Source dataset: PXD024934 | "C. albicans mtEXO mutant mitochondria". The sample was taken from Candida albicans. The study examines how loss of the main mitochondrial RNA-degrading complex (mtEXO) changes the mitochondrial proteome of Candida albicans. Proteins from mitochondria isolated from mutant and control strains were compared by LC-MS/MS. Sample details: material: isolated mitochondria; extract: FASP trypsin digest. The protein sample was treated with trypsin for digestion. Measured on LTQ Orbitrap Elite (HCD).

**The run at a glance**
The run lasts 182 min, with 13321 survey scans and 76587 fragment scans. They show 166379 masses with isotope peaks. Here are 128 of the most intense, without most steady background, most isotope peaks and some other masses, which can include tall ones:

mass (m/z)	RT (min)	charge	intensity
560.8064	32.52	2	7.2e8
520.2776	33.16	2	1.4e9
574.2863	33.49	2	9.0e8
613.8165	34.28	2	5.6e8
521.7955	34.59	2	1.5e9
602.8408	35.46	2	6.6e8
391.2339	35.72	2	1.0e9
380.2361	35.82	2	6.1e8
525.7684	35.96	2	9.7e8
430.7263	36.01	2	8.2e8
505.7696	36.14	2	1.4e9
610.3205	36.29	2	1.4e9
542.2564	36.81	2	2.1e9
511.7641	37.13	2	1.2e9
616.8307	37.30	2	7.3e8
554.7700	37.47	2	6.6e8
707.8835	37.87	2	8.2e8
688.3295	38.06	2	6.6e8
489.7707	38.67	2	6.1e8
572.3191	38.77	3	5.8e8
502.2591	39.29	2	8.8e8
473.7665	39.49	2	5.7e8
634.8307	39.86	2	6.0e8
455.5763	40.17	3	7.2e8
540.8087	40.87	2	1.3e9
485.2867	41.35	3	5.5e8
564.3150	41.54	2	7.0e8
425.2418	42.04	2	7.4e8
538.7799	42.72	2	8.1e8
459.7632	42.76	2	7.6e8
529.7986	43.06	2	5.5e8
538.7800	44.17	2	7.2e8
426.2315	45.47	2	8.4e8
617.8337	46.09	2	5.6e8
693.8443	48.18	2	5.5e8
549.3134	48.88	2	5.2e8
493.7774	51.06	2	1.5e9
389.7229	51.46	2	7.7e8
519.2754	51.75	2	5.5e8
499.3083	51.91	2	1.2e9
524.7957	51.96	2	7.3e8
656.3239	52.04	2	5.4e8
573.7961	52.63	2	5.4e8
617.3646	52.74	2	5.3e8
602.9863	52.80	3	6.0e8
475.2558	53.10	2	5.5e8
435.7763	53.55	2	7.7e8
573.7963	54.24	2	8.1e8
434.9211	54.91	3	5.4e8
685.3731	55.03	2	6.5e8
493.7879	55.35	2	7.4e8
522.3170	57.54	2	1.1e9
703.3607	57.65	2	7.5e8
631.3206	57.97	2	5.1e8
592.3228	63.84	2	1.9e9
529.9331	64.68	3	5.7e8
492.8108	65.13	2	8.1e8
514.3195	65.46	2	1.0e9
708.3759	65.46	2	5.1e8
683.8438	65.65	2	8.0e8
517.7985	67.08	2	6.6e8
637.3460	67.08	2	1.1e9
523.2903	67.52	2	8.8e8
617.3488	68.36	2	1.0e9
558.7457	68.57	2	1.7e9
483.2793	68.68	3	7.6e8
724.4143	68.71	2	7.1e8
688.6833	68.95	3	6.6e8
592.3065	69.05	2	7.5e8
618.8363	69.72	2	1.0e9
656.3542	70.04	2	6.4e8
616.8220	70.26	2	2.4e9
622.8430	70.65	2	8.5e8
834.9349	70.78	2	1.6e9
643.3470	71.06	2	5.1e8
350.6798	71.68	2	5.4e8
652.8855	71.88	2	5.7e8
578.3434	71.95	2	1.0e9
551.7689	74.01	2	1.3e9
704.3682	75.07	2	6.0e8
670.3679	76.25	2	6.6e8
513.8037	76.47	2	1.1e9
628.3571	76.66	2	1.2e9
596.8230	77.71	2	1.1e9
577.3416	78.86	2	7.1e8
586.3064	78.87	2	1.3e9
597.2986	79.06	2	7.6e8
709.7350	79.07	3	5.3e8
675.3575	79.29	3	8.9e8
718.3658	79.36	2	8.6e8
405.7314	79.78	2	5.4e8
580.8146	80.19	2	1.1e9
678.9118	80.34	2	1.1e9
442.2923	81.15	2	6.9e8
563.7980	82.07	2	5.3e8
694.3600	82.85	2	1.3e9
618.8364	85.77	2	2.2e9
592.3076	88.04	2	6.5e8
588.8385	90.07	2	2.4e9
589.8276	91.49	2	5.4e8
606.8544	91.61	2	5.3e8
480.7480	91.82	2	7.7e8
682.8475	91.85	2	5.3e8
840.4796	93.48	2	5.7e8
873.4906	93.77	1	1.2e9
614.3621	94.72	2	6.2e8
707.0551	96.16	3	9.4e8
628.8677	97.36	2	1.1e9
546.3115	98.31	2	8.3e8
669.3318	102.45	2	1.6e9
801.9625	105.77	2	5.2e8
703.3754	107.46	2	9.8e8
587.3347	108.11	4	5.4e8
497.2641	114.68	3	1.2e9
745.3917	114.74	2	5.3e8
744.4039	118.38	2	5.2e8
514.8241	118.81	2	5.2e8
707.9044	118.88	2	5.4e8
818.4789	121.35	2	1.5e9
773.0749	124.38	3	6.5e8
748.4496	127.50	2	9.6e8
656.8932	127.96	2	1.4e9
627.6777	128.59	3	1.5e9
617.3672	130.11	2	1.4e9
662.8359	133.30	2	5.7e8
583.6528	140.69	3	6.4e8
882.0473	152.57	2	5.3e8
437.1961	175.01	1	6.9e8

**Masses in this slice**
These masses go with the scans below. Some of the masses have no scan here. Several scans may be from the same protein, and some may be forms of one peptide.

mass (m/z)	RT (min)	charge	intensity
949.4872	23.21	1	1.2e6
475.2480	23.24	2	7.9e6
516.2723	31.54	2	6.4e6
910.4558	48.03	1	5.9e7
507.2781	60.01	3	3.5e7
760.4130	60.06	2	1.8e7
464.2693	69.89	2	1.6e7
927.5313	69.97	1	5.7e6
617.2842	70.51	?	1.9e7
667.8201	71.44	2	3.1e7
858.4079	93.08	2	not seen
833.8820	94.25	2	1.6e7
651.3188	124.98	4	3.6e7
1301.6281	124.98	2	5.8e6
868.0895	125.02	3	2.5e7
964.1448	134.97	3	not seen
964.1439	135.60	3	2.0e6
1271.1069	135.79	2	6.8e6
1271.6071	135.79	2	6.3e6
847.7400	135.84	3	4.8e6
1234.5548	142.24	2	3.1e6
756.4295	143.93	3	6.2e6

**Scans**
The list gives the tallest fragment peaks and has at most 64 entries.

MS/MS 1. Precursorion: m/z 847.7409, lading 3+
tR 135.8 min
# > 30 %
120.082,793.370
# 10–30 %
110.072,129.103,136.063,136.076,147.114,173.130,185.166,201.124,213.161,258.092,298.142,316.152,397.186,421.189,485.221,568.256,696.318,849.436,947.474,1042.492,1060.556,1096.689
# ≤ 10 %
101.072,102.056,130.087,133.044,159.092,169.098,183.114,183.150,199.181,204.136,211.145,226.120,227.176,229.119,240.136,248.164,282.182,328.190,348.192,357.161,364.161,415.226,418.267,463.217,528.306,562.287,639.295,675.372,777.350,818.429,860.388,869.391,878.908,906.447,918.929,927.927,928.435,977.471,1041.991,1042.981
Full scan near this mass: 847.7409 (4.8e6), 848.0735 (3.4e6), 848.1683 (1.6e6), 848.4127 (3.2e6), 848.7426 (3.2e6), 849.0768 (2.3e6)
Fragment ions: 147.11 [y1 +K], 204.14 [y2 +G], 421.19 [y4 +GC[Carbamidomethyl]], 568.26 [y5 +F], 639.30 [y6 +A], 696.32 [y7 +G], 793.37 [y8 +P], 397.19 [y8²⁺], 906.45 [y9 +I], 213.16 [b2 +VL], 328.19 [b3 +D], 415.23 [b4 +S], 528.31 [b5 +L], 675.37 [b6 +F], 129.10 [y1-H2O], 130.09 [y1-NH3], 185.17 [a2], 173.13 [internal SL-CO], 183.11 [internal SL-H2O], 183.15 [internal IP-CO], 201.12 [internal SL], 211.15 [internal IP], 226.12 [internal PGA], 229.12 [internal LD], 258.09 [internal PC[Carbamidomethyl]], 298.14 [internal LDS-H2O], 316.15 [internal LDS], 348.19 [internal SLF], 357.16 [internal PC[Carbamidomethyl]V], 485.22 [internal PC[Carbamidomethyl]VQ], 101.07 [imm. Q], 120.08 [imm. F], 133.04 [imm. C(cam)]
Likeliest peptide: VLDSLFPC[Carbamidomethyl]VQGGTTC[Carbamidomethyl]IPGAFGC[Carbamidomethyl]GK
Match probability: 99%

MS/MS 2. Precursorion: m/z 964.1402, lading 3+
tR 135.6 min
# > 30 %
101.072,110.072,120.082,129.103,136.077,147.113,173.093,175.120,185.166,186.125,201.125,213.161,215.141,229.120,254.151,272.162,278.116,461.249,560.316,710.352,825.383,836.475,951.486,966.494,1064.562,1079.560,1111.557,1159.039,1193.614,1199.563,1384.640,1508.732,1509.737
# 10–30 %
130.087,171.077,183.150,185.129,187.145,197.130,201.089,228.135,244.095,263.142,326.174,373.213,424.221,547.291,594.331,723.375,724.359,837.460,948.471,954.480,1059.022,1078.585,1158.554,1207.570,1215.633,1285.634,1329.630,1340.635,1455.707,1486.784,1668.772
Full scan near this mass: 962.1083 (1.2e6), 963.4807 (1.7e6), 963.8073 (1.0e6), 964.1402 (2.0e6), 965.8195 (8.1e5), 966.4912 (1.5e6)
Fragment ions: 147.11 [y1 +K], 594.33 [y5], 723.38 [y6 +E], 951.49 [y8 +EV], 1064.56 [y9 +L], 1508.73 [y13], 1059.02 [y19²⁺], 1159.04 [y21²⁺ +AE], 272.16 [b3 +GTI], 373.21 [b4 +T], 129.10 [y1-H2O], 130.09 [y1-NH3], 254.15 [b3-H2O], 120.08 [imm. F], 136.08 [imm. Y], 1509.74 [y13 M+1]
Likeliest peptide: GTITSIAESGSYN[Deamidated]VEDTVLEVEFDGKK as its M+1 isotope
Match probability: 85%
Also possible: GTITSIAESGSYNVEDTVLEVEFDGKK as its M+2 isotope, probability 5%
A deamidated peptide is hard to tell from a heavier isotope of the unmodified one.

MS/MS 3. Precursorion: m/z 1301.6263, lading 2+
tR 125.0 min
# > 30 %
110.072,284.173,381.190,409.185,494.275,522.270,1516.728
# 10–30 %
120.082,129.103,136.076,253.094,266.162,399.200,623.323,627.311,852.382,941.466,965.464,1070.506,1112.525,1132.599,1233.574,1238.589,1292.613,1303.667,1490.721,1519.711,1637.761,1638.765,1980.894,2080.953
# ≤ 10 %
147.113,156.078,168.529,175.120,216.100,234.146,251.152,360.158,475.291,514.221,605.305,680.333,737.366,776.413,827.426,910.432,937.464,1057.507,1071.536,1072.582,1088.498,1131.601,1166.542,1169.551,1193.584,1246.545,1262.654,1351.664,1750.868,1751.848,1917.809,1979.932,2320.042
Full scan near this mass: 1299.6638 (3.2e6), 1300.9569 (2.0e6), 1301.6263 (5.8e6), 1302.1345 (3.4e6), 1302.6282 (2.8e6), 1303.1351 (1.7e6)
Fragment ions: 147.11 [y1 +K], 284.17 [y2 +H], 399.20 [y3 +D], 514.22 [y4 +D], 627.31 [y5 +L], 827.43 [y7 +SL], 941.47 [y8 +N], 1070.51 [y9 +E], 1233.57 [y10 +Y], 1490.72 [y13 +GSI], 1637.76 [y14 +F], 1750.87 [y15 +I], 1979.93 [y18 +GGD], 2080.95 [y19 +T], 409.19 [b4], 522.27 [b5 +I], 623.32 [b6 +T], 680.33 [b7 +G], 737.37 [b8 +G], 852.38 [b9 +D], 965.46 [b10 +I], 1112.53 [b11 +F], 1169.55 [b12 +G], 266.16 [y2-H2O], 381.19 [y3-H2O], 605.31 [b6-H2O], 1238.59 [b13-H2O], 1351.66 [b14-H2O], 129.10 [a2], 494.28 [a5], 1292.61 [p-H2O²⁺], 216.10 [internal TGG], 251.15 [internal HI], 253.09 [internal DH], 110.07 [imm. H], 120.08 [imm. F], 136.08 [imm. Y], 1638.77 [y14 M+1]
Likeliest peptide: VGDHITGGDIFGSIYENSLLDDHK
Match probability: 99%

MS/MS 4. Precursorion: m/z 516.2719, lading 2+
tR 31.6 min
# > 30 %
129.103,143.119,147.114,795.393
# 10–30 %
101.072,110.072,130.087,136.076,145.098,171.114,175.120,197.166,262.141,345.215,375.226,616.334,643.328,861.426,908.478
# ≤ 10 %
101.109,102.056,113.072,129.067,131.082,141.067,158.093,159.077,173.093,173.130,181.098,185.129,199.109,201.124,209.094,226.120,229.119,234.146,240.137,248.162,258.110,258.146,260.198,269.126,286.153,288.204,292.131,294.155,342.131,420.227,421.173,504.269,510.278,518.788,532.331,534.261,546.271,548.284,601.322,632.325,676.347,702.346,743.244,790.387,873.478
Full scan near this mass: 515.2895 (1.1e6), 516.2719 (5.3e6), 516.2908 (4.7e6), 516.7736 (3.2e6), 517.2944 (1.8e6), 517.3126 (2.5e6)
Fragment ions: 147.11 [y1 +K], 234.15 [y2 +S], 420.23 [y3 +W], 548.28 [y4 +Q], 676.35 [y6 +GA], 790.39 [y7 +N], 861.43 [y8 +A], 171.11 [b2 +AV], 129.10 [y1-H2O], 130.09 [y1-NH3], 143.12 [a2], 101.07 [imm. Q], 101.11 [imm. K]
Likeliest peptide: AVANGAQWSK
Match probability: 99%

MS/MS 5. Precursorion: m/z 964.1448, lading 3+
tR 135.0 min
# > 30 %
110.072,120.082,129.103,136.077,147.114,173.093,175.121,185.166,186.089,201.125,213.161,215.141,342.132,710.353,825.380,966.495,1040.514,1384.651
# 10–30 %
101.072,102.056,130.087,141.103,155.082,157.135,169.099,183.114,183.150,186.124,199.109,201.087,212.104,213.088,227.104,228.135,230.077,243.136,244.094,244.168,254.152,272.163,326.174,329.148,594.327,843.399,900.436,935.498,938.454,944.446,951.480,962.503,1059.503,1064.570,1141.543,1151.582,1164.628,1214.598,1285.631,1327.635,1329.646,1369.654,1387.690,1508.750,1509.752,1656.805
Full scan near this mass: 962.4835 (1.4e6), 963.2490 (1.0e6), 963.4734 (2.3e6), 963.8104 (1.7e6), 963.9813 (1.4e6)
Fragment ions: 147.11 [y1 +K], 594.33 [y5], 951.48 [y8 +EVE], 1064.57 [y9 +L], 1508.75 [y13], 272.16 [b3 +GTI], 129.10 [y1-H2O], 130.09 [y1-NH3], 254.15 [b3-H2O], 244.17 [a3], 102.06 [imm. E], 120.08 [imm. F], 136.08 [imm. Y], 1509.75 [y13 M+1]
Likeliest peptide: GTITSIAESGSYNVEDTVLEVEFDGKK as its M+2 isotope
Match probability: 55%
Also possible: GTITSIAESGSYN[Deamidated]VEDTVLEVEFDGKK as its M+1 isotope, probability 5%
A deamidated peptide is hard to tell from a heavier isotope of the unmodified one.

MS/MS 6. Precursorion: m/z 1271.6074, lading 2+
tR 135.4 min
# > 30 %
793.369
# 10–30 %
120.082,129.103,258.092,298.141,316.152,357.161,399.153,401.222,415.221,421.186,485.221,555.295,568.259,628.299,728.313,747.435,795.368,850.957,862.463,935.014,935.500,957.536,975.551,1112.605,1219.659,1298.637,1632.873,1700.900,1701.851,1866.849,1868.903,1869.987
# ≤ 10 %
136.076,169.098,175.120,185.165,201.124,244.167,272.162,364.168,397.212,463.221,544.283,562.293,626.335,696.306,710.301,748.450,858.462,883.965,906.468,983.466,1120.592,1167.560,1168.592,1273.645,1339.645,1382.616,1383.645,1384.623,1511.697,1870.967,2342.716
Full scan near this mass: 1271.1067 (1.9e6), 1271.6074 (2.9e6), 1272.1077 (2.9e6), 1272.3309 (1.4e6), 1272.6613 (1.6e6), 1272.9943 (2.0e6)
Fragment ions: 364.17 [y3 +C[Carbamidomethyl]GK], 421.19 [y4 +G], 568.26 [y5 +F], 696.31 [y7 +GA], 793.37 [y8 +P], 906.47 [y9 +I], 1167.56 [y11 +TC[Carbamidomethyl]], 1382.62 [y14 +GGT], 1866.85 [y18], 415.22 [b4], 1273.65 [b12], 129.10 [y1-H2O], 397.21 [b4-H2O], 185.17 [a2], 298.14 [internal LDS-H2O], 316.15 [internal LDS], 357.16 [internal PC[Carbamidomethyl]V], 463.22 [internal DSLF], 485.22 [internal PC[Carbamidomethyl]VQ], 120.08 [imm. F]
Likeliest peptide: VLDSLFPC[Carbamidomethyl]VQGGTTC[Carbamidomethyl]IPGAFGC[Carbamidomethyl]GK as its M+1 isotope
Match probability: 85%

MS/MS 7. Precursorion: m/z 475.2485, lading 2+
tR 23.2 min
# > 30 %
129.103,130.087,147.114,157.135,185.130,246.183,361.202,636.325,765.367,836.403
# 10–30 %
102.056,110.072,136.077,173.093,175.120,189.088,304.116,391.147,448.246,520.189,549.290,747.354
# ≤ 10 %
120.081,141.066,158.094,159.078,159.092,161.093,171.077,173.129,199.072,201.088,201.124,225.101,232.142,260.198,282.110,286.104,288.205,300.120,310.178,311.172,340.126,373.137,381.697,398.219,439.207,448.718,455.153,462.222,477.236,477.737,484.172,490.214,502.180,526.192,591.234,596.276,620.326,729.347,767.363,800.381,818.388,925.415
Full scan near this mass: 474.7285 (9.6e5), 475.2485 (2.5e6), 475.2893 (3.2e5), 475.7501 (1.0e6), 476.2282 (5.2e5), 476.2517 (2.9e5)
Fragment ions: 147.11 [y1 +K], 246.18 [y2 +V], 448.25 [y4 +SD], 549.29 [y5 +T], 636.33 [y6 +S], 765.37 [y7 +E], 836.40 [y8 +A], 185.13 [b2 +LA], 129.10 [y1-H2O], 130.09 [y1-NH3], 747.35 [y7-H2O], 818.39 [y8-H2O], 157.14 [a2], 161.09 [internal ST-CO], 171.08 [internal ST-H2O], 173.09 [internal AE-CO], 189.09 [internal ST], 201.09 [internal AE], 286.10 [internal TSD-H2O], 304.12 [internal TSD], 391.15 [internal STSD], 102.06 [imm. E]
Likeliest peptide: LAESTSDVK
Match probability: 99%

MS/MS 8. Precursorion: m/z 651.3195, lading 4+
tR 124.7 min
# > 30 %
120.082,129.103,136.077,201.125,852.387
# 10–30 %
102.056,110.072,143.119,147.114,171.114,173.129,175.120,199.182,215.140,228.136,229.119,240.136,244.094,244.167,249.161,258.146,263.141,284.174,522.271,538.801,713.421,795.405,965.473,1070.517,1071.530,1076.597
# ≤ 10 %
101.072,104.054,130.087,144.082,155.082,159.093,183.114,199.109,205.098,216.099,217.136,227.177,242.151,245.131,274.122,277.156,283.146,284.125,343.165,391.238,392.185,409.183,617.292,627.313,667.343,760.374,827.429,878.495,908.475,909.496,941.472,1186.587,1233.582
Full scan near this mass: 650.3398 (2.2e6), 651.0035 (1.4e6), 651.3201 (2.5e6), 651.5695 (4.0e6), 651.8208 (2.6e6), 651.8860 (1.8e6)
Same neutral mass as scan 3, in a different charge state and at about the same time. Recurring here: that scan's b10, y1, y2, y5, y7, y8, y9 and y10.
Fragment ions: 147.11 [y1 +K], 284.17 [y2 +H], 627.31 [y5 +LDD], 827.43 [y7 +SL], 941.47 [y8 +N], 1070.52 [y9 +E], 1233.58 [y10 +Y], 617.29 [y10²⁺], 409.18 [b4], 205.10 [b4²⁺], 522.27 [b5 +I], 852.39 [b9], 965.47 [b10 +I], 130.09 [y1-NH3], 129.10 [a2], 173.13 [internal SI-CO], 183.11 [internal SI-H2O], 199.18 [internal LL-CO], 201.13 [internal SI], 215.14 [internal IT], 216.10 [internal TGG], 227.18 [internal LL], 229.12 [internal DI], 240.14 [internal GSI-H2O], 244.09 [internal EN], 249.16 [internal IY-CO], 258.15 [internal GSI], 277.16 [internal IY], 343.17 [internal GGDI], 102.06 [imm. E], 110.07 [imm. H], 120.08 [imm. F], 136.08 [imm. Y]
Likeliest peptide: VGDHITGGDIFGSIYENSLLDDHK
Match probability: 90%

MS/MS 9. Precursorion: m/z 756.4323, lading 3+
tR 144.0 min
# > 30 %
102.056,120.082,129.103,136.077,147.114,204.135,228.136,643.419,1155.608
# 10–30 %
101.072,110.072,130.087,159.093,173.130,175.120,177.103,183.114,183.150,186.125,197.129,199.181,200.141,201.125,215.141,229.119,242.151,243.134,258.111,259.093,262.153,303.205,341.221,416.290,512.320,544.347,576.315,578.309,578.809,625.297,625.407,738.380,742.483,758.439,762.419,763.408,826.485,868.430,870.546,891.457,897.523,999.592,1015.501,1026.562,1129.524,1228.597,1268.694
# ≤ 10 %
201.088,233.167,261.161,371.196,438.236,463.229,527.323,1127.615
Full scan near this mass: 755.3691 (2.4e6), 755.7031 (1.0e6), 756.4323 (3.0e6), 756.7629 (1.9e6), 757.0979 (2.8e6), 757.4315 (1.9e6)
Fragment ions: 147.11 [y1 +K], 204.14 [y2 +G], 303.21 [y3 +V], 416.29 [y4 +L], 544.35 [y5 +Q], 643.42 [y6 +V], 742.48 [y7 +V], 870.55 [y8 +Q], 999.59 [y9 +E], 512.32 [b4], 625.41 [b5 +L], 826.49 [b7 +SN], 897.52 [b8 +A], 1026.56 [b9 +E], 1155.61 [b10 +E], 578.31 [b10²⁺], 1268.69 [b11 +L], 763.41 [b13²⁺ +EQ], 129.10 [y1-H2O], 130.09 [y1-NH3], 186.13 [y2-H2O], 527.32 [y5-NH3], 1127.62 [a10], 341.22 [internal VQL], 371.20 [internal LEQ], 101.07 [imm. Q], 102.06 [imm. E], 578.81 [b10²⁺ M+1]
Likeliest peptide: IREILSNAEELEQVVQLVGK
Match probability: 99%

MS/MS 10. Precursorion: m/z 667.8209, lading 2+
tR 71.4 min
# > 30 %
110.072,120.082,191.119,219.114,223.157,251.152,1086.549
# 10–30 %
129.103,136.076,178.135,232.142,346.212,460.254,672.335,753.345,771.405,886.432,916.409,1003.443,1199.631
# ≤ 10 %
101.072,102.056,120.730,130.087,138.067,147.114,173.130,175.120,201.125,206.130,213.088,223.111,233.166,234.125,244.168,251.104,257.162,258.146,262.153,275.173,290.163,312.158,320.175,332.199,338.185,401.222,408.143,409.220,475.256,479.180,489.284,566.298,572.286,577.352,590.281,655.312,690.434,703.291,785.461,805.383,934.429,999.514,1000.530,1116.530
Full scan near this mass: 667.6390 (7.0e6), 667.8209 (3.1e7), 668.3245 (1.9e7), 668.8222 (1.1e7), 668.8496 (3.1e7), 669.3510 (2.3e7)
Fragment ions: 147.11 [y1 +K], 275.17 [y2 +Q], 346.21 [y3 +A], 475.26 [y4 +E], 590.28 [y5 +D], 753.35 [y6 +Y], 916.41 [y7 +Y], 1003.44 [y8 +S], 1116.53 [y9 +I], 219.11 [b2 +AF], 332.20 [b3 +I], 129.10 [y1-H2O], 130.09 [y1-NH3], 257.16 [y2-H2O], 258.15 [y2-NH3], 401.22 [b4-H2O], 191.12 [a2], 408.14 [internal YDE], 479.18 [internal YDEA], 101.07 [imm. Q], 102.06 [imm. E], 120.08 [imm. F], 136.08 [imm. Y]
Likeliest peptide: AFISYYDEAQK
Match probability: 99%

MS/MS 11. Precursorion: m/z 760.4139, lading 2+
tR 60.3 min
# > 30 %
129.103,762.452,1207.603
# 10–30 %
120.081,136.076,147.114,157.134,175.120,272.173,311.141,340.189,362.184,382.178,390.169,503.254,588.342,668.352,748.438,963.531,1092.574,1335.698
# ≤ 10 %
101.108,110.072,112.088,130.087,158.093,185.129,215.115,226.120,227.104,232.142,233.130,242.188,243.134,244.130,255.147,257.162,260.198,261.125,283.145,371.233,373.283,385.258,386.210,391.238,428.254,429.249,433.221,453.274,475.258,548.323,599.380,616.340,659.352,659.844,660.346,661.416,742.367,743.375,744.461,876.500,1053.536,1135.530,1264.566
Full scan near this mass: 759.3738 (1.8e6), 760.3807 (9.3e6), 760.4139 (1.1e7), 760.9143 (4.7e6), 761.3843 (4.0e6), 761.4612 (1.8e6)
Fragment ions: 175.12 [y1 +R], 272.17 [y2 +P], 385.26 [y3 +I], 548.32 [y4 +Y], 748.44 [y6 +SI], 876.50 [y7 +Q], 963.53 [y8 +S], 1092.57 [y9 +E], 1207.60 [y10 +D], 1335.70 [y11 +K], 668.35 [y11²⁺], 185.13 [b2 +AI], 428.25 [b4 +KD], 158.09 [y1-NH3], 255.15 [y2-NH3], 659.35 [y11-H2O²⁺], 659.84 [y11-NH3²⁺], 157.13 [a2], 101.11 [imm. K], 112.09 [imm. R-NH3], 136.08 [imm. Y], 660.35 [y11-NH3²⁺ M+1]
Likeliest peptide: AIKDESQSIYIPR
Match probability: 99%

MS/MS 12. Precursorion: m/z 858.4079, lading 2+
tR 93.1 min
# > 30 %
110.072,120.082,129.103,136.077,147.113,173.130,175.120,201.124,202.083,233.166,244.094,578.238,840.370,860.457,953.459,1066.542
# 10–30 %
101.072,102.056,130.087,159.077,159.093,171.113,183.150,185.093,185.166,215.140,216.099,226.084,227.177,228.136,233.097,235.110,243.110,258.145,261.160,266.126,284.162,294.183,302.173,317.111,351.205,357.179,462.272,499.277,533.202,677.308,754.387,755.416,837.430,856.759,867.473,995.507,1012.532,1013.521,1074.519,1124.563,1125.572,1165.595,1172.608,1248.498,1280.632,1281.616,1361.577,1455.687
Fragment ions: 175.12 [y1 +R], 578.24 [y5], 677.31 [y6 +V], 840.37 [y7 +Y], 953.46 [y8 +I], 1066.54 [y9 +I], 1280.63 [y11 +DV], 235.11 [b2 +FS], 533.20 [b5-H2O], 317.11 [internal NSD], 102.06 [imm. E], 120.08 [imm. F], 136.08 [imm. Y]
Likeliest peptide: FSNSDVIIYVGC[Carbamidomethyl]GER
Match probability: 99%

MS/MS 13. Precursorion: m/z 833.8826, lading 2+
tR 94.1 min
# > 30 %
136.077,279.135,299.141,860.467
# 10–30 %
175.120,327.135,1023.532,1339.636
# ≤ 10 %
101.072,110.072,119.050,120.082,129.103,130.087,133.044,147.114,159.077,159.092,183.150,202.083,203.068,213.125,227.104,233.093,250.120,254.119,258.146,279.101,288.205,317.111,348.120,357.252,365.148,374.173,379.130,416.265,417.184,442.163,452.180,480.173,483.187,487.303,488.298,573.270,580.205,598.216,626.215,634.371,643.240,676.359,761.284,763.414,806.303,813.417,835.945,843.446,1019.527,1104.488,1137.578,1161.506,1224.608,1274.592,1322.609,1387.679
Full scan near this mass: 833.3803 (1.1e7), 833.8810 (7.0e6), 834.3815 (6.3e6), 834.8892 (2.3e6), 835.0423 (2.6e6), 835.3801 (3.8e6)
Fragment ions: 175.12 [y1 +R], 288.21 [y2 +L], 416.27 [y3 +Q], 487.30 [y4 +A], 634.37 [y5 +F], 763.41 [y6 +E], 860.47 [y7 +P], 1023.53 [y8 +Y], 1137.58 [y9 +N], 1224.61 [y10 +S], 1339.64 [y11 +D], 327.14 [b2 +YY], 442.16 [b3 +D], 643.24 [b5 +SN], 806.30 [b6 +Y], 843.45 [y7-NH3], 1322.61 [y11-NH3], 626.22 [b5-NH3], 299.14 [a2], 202.08 [internal SN], 203.07 [internal DS], 227.10 [internal PE], 279.10 [internal YD], 317.11 [internal DSN], 365.15 [internal SNY], 374.17 [internal PEF], 480.17 [internal YDSN], 573.27 [internal PEFAQ], 101.07 [imm. Q], 120.08 [imm. F], 136.08 [imm. Y]
Likeliest peptide: YYDSNYPEFAQLR as its M+1 isotope
Match probability: 99%

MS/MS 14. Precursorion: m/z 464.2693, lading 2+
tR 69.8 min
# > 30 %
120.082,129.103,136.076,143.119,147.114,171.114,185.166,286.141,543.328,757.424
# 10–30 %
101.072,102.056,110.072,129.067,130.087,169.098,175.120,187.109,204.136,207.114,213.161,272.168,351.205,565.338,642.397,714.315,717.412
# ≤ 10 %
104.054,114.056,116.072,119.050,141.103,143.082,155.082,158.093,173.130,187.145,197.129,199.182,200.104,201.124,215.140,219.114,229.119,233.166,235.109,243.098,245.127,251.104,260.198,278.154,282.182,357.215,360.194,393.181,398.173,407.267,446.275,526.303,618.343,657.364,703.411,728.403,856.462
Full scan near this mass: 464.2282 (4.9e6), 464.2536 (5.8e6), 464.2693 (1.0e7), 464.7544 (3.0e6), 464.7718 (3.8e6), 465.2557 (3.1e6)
Fragment ions: 175.12 [y1 +R], 446.28 [y4 +ALS], 543.33 [y5 +P], 272.17 [y5²⁺], 642.40 [y6 +V], 757.42 [y7 +D], 171.11 [b2 +GI], 286.14 [b3 +D], 158.09 [y1-NH3], 245.13 [y2-NH3], 526.30 [y5-NH3], 143.12 [a2], 282.18 [internal PAL]
Likeliest peptide: GIDVPALSR
Match probability: 99%
Probably mixed in: AGAYTIFGK [z=2] - 129.07 [b2], 147.11 [y1], 200.10 [b3], 204.14 [y2], 351.21 [y3], 565.34 [y5], 728.40 [y6], 856.46 [y8]

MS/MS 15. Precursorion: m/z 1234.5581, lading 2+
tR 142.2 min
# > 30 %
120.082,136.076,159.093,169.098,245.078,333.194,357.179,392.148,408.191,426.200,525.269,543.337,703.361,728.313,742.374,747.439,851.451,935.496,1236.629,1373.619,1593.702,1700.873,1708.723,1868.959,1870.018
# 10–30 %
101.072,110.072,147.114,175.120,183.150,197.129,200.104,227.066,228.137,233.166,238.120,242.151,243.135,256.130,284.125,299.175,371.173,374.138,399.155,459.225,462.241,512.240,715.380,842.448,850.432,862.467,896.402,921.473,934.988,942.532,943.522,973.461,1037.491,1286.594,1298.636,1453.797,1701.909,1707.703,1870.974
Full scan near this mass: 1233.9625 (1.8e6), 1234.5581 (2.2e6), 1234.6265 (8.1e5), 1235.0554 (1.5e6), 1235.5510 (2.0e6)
Fragment ions: 147.11 [y1 +K], 333.19 [y2 +W], 543.34 [y4 +PI], 703.36 [y5 +C[Carbamidomethyl]], 850.43 [y6 +F], 921.47 [y7 +A], 1286.59 [y10 +SYD], 1373.62 [y11 +S], 1593.70 [y13 +GY], 245.08 [b2 +ED], 392.15 [b3 +F], 227.07 [b2-H2O], 374.14 [b3-H2O], 101.07 [imm. Q], 120.08 [imm. F], 136.08 [imm. Y], 159.09 [imm. W]
Likeliest peptide: EDFLQQNGYSSYDAFC[Carbamidomethyl]PIWK
Match probability: 99%

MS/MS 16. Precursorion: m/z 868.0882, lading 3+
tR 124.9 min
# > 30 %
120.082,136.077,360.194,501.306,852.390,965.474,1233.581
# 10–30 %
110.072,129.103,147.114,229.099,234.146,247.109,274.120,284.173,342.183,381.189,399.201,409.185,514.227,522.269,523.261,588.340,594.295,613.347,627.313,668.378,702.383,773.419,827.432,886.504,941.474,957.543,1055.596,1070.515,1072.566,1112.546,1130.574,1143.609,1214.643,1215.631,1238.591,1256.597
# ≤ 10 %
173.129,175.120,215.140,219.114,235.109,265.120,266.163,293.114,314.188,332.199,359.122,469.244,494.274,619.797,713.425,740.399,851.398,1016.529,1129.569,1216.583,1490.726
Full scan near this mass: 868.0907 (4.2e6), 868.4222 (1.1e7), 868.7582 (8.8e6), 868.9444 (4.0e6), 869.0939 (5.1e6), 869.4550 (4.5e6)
The same neutral mass as scan 3, in a different charge state and at about the same time. The peaks in common include scan 3's y3, y4, y5, y7, y8, y9, y10 and y13.
Fragment ions: 147.11 [y1 +K], 284.17 [y2 +H], 399.20 [y3 +D], 514.23 [y4 +D], 627.31 [y5 +L], 740.40 [y6 +L], 827.43 [y7 +S], 941.47 [y8 +N], 1070.52 [y9 +E], 1233.58 [y10 +Y], 1490.73 [y13 +GSI], 409.19 [b4], 522.27 [b5 +I], 852.39 [b9], 965.47 [b10 +I], 1112.55 [b11 +F], 1256.60 [b13 +GS], 266.16 [y2-H2O], 381.19 [y3-H2O], 1238.59 [b13-H2O], 619.80 [b13-H2O²⁺], 129.10 [a2], 494.27 [a5], 215.14 [internal IT], 265.12 [internal YE-CO], 293.11 [internal YE], 110.07 [imm. H], 120.08 [imm. F], 136.08 [imm. Y]
Likeliest peptide: VGDHITGGDIFGSIYENSLLDDHK
Match probability: 99%

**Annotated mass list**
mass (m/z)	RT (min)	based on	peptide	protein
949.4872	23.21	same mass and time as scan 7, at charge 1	LAESTSDVK	TFP1
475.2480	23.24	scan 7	LAESTSDVK	TFP1
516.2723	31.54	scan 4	AVANGAQWSK	TFP1
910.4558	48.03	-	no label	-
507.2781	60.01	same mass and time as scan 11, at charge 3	AIKDESQSIYIPR	TFP1
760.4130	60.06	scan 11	AIKDESQSIYIPR	TFP1
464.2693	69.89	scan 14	GIDVPALSR	TFP1
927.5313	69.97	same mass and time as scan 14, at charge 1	GIDVPALSR	TFP1
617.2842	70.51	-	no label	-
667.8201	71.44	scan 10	AFISYYDEAQK	TFP1
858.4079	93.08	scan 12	FSNSDVIIYVGC[Carbamidomethyl]GER	TFP1
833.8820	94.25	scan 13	YYDSNYPEFAQLR as its M+1 isotope	TFP1
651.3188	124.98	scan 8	VGDHITGGDIFGSIYENSLLDDHK	TFP1
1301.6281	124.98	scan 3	VGDHITGGDIFGSIYENSLLDDHK	TFP1
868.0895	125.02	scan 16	VGDHITGGDIFGSIYENSLLDDHK	TFP1
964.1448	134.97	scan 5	GTITSIAESGSYNVEDTVLEVEFDGKK as its M+2 isotope (uncertain)	TFP1, if the peptide is right
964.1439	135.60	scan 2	GTITSIAESGSYN[Deamidated]VEDTVLEVEFDGKK as its M+1 isotope	TFP1
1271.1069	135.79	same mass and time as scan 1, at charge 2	VLDSLFPC[Carbamidomethyl]VQGGTTC[Carbamidomethyl]IPGAFGC[Carbamidomethyl]GK	TFP1
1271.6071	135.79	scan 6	VLDSLFPC[Carbamidomethyl]VQGGTTC[Carbamidomethyl]IPGAFGC[Carbamidomethyl]GK as its M+1 isotope	TFP1
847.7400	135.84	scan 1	VLDSLFPC[Carbamidomethyl]VQGGTTC[Carbamidomethyl]IPGAFGC[Carbamidomethyl]GK	TFP1
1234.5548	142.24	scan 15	EDFLQQNGYSSYDAFC[Carbamidomethyl]PIWK	TFP1
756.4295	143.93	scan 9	IREILSNAEELEQVVQLVGK	TFP1

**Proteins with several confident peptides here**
- Scans 1, 2, 3, 4, 6, 7, 8, 9, 10, 11, 12, 13, 14, 15 and 16: 12 peptides of V-type proton ATPase catalytic subunit A (TFP1, Q5AJB1). These scans cover residues 115-136, 149-172, 181-207, 240-263, 273-287, 471-483, 486-505, 524-543 and 550-579 of its 617 residues. Scan 5 may belong here too.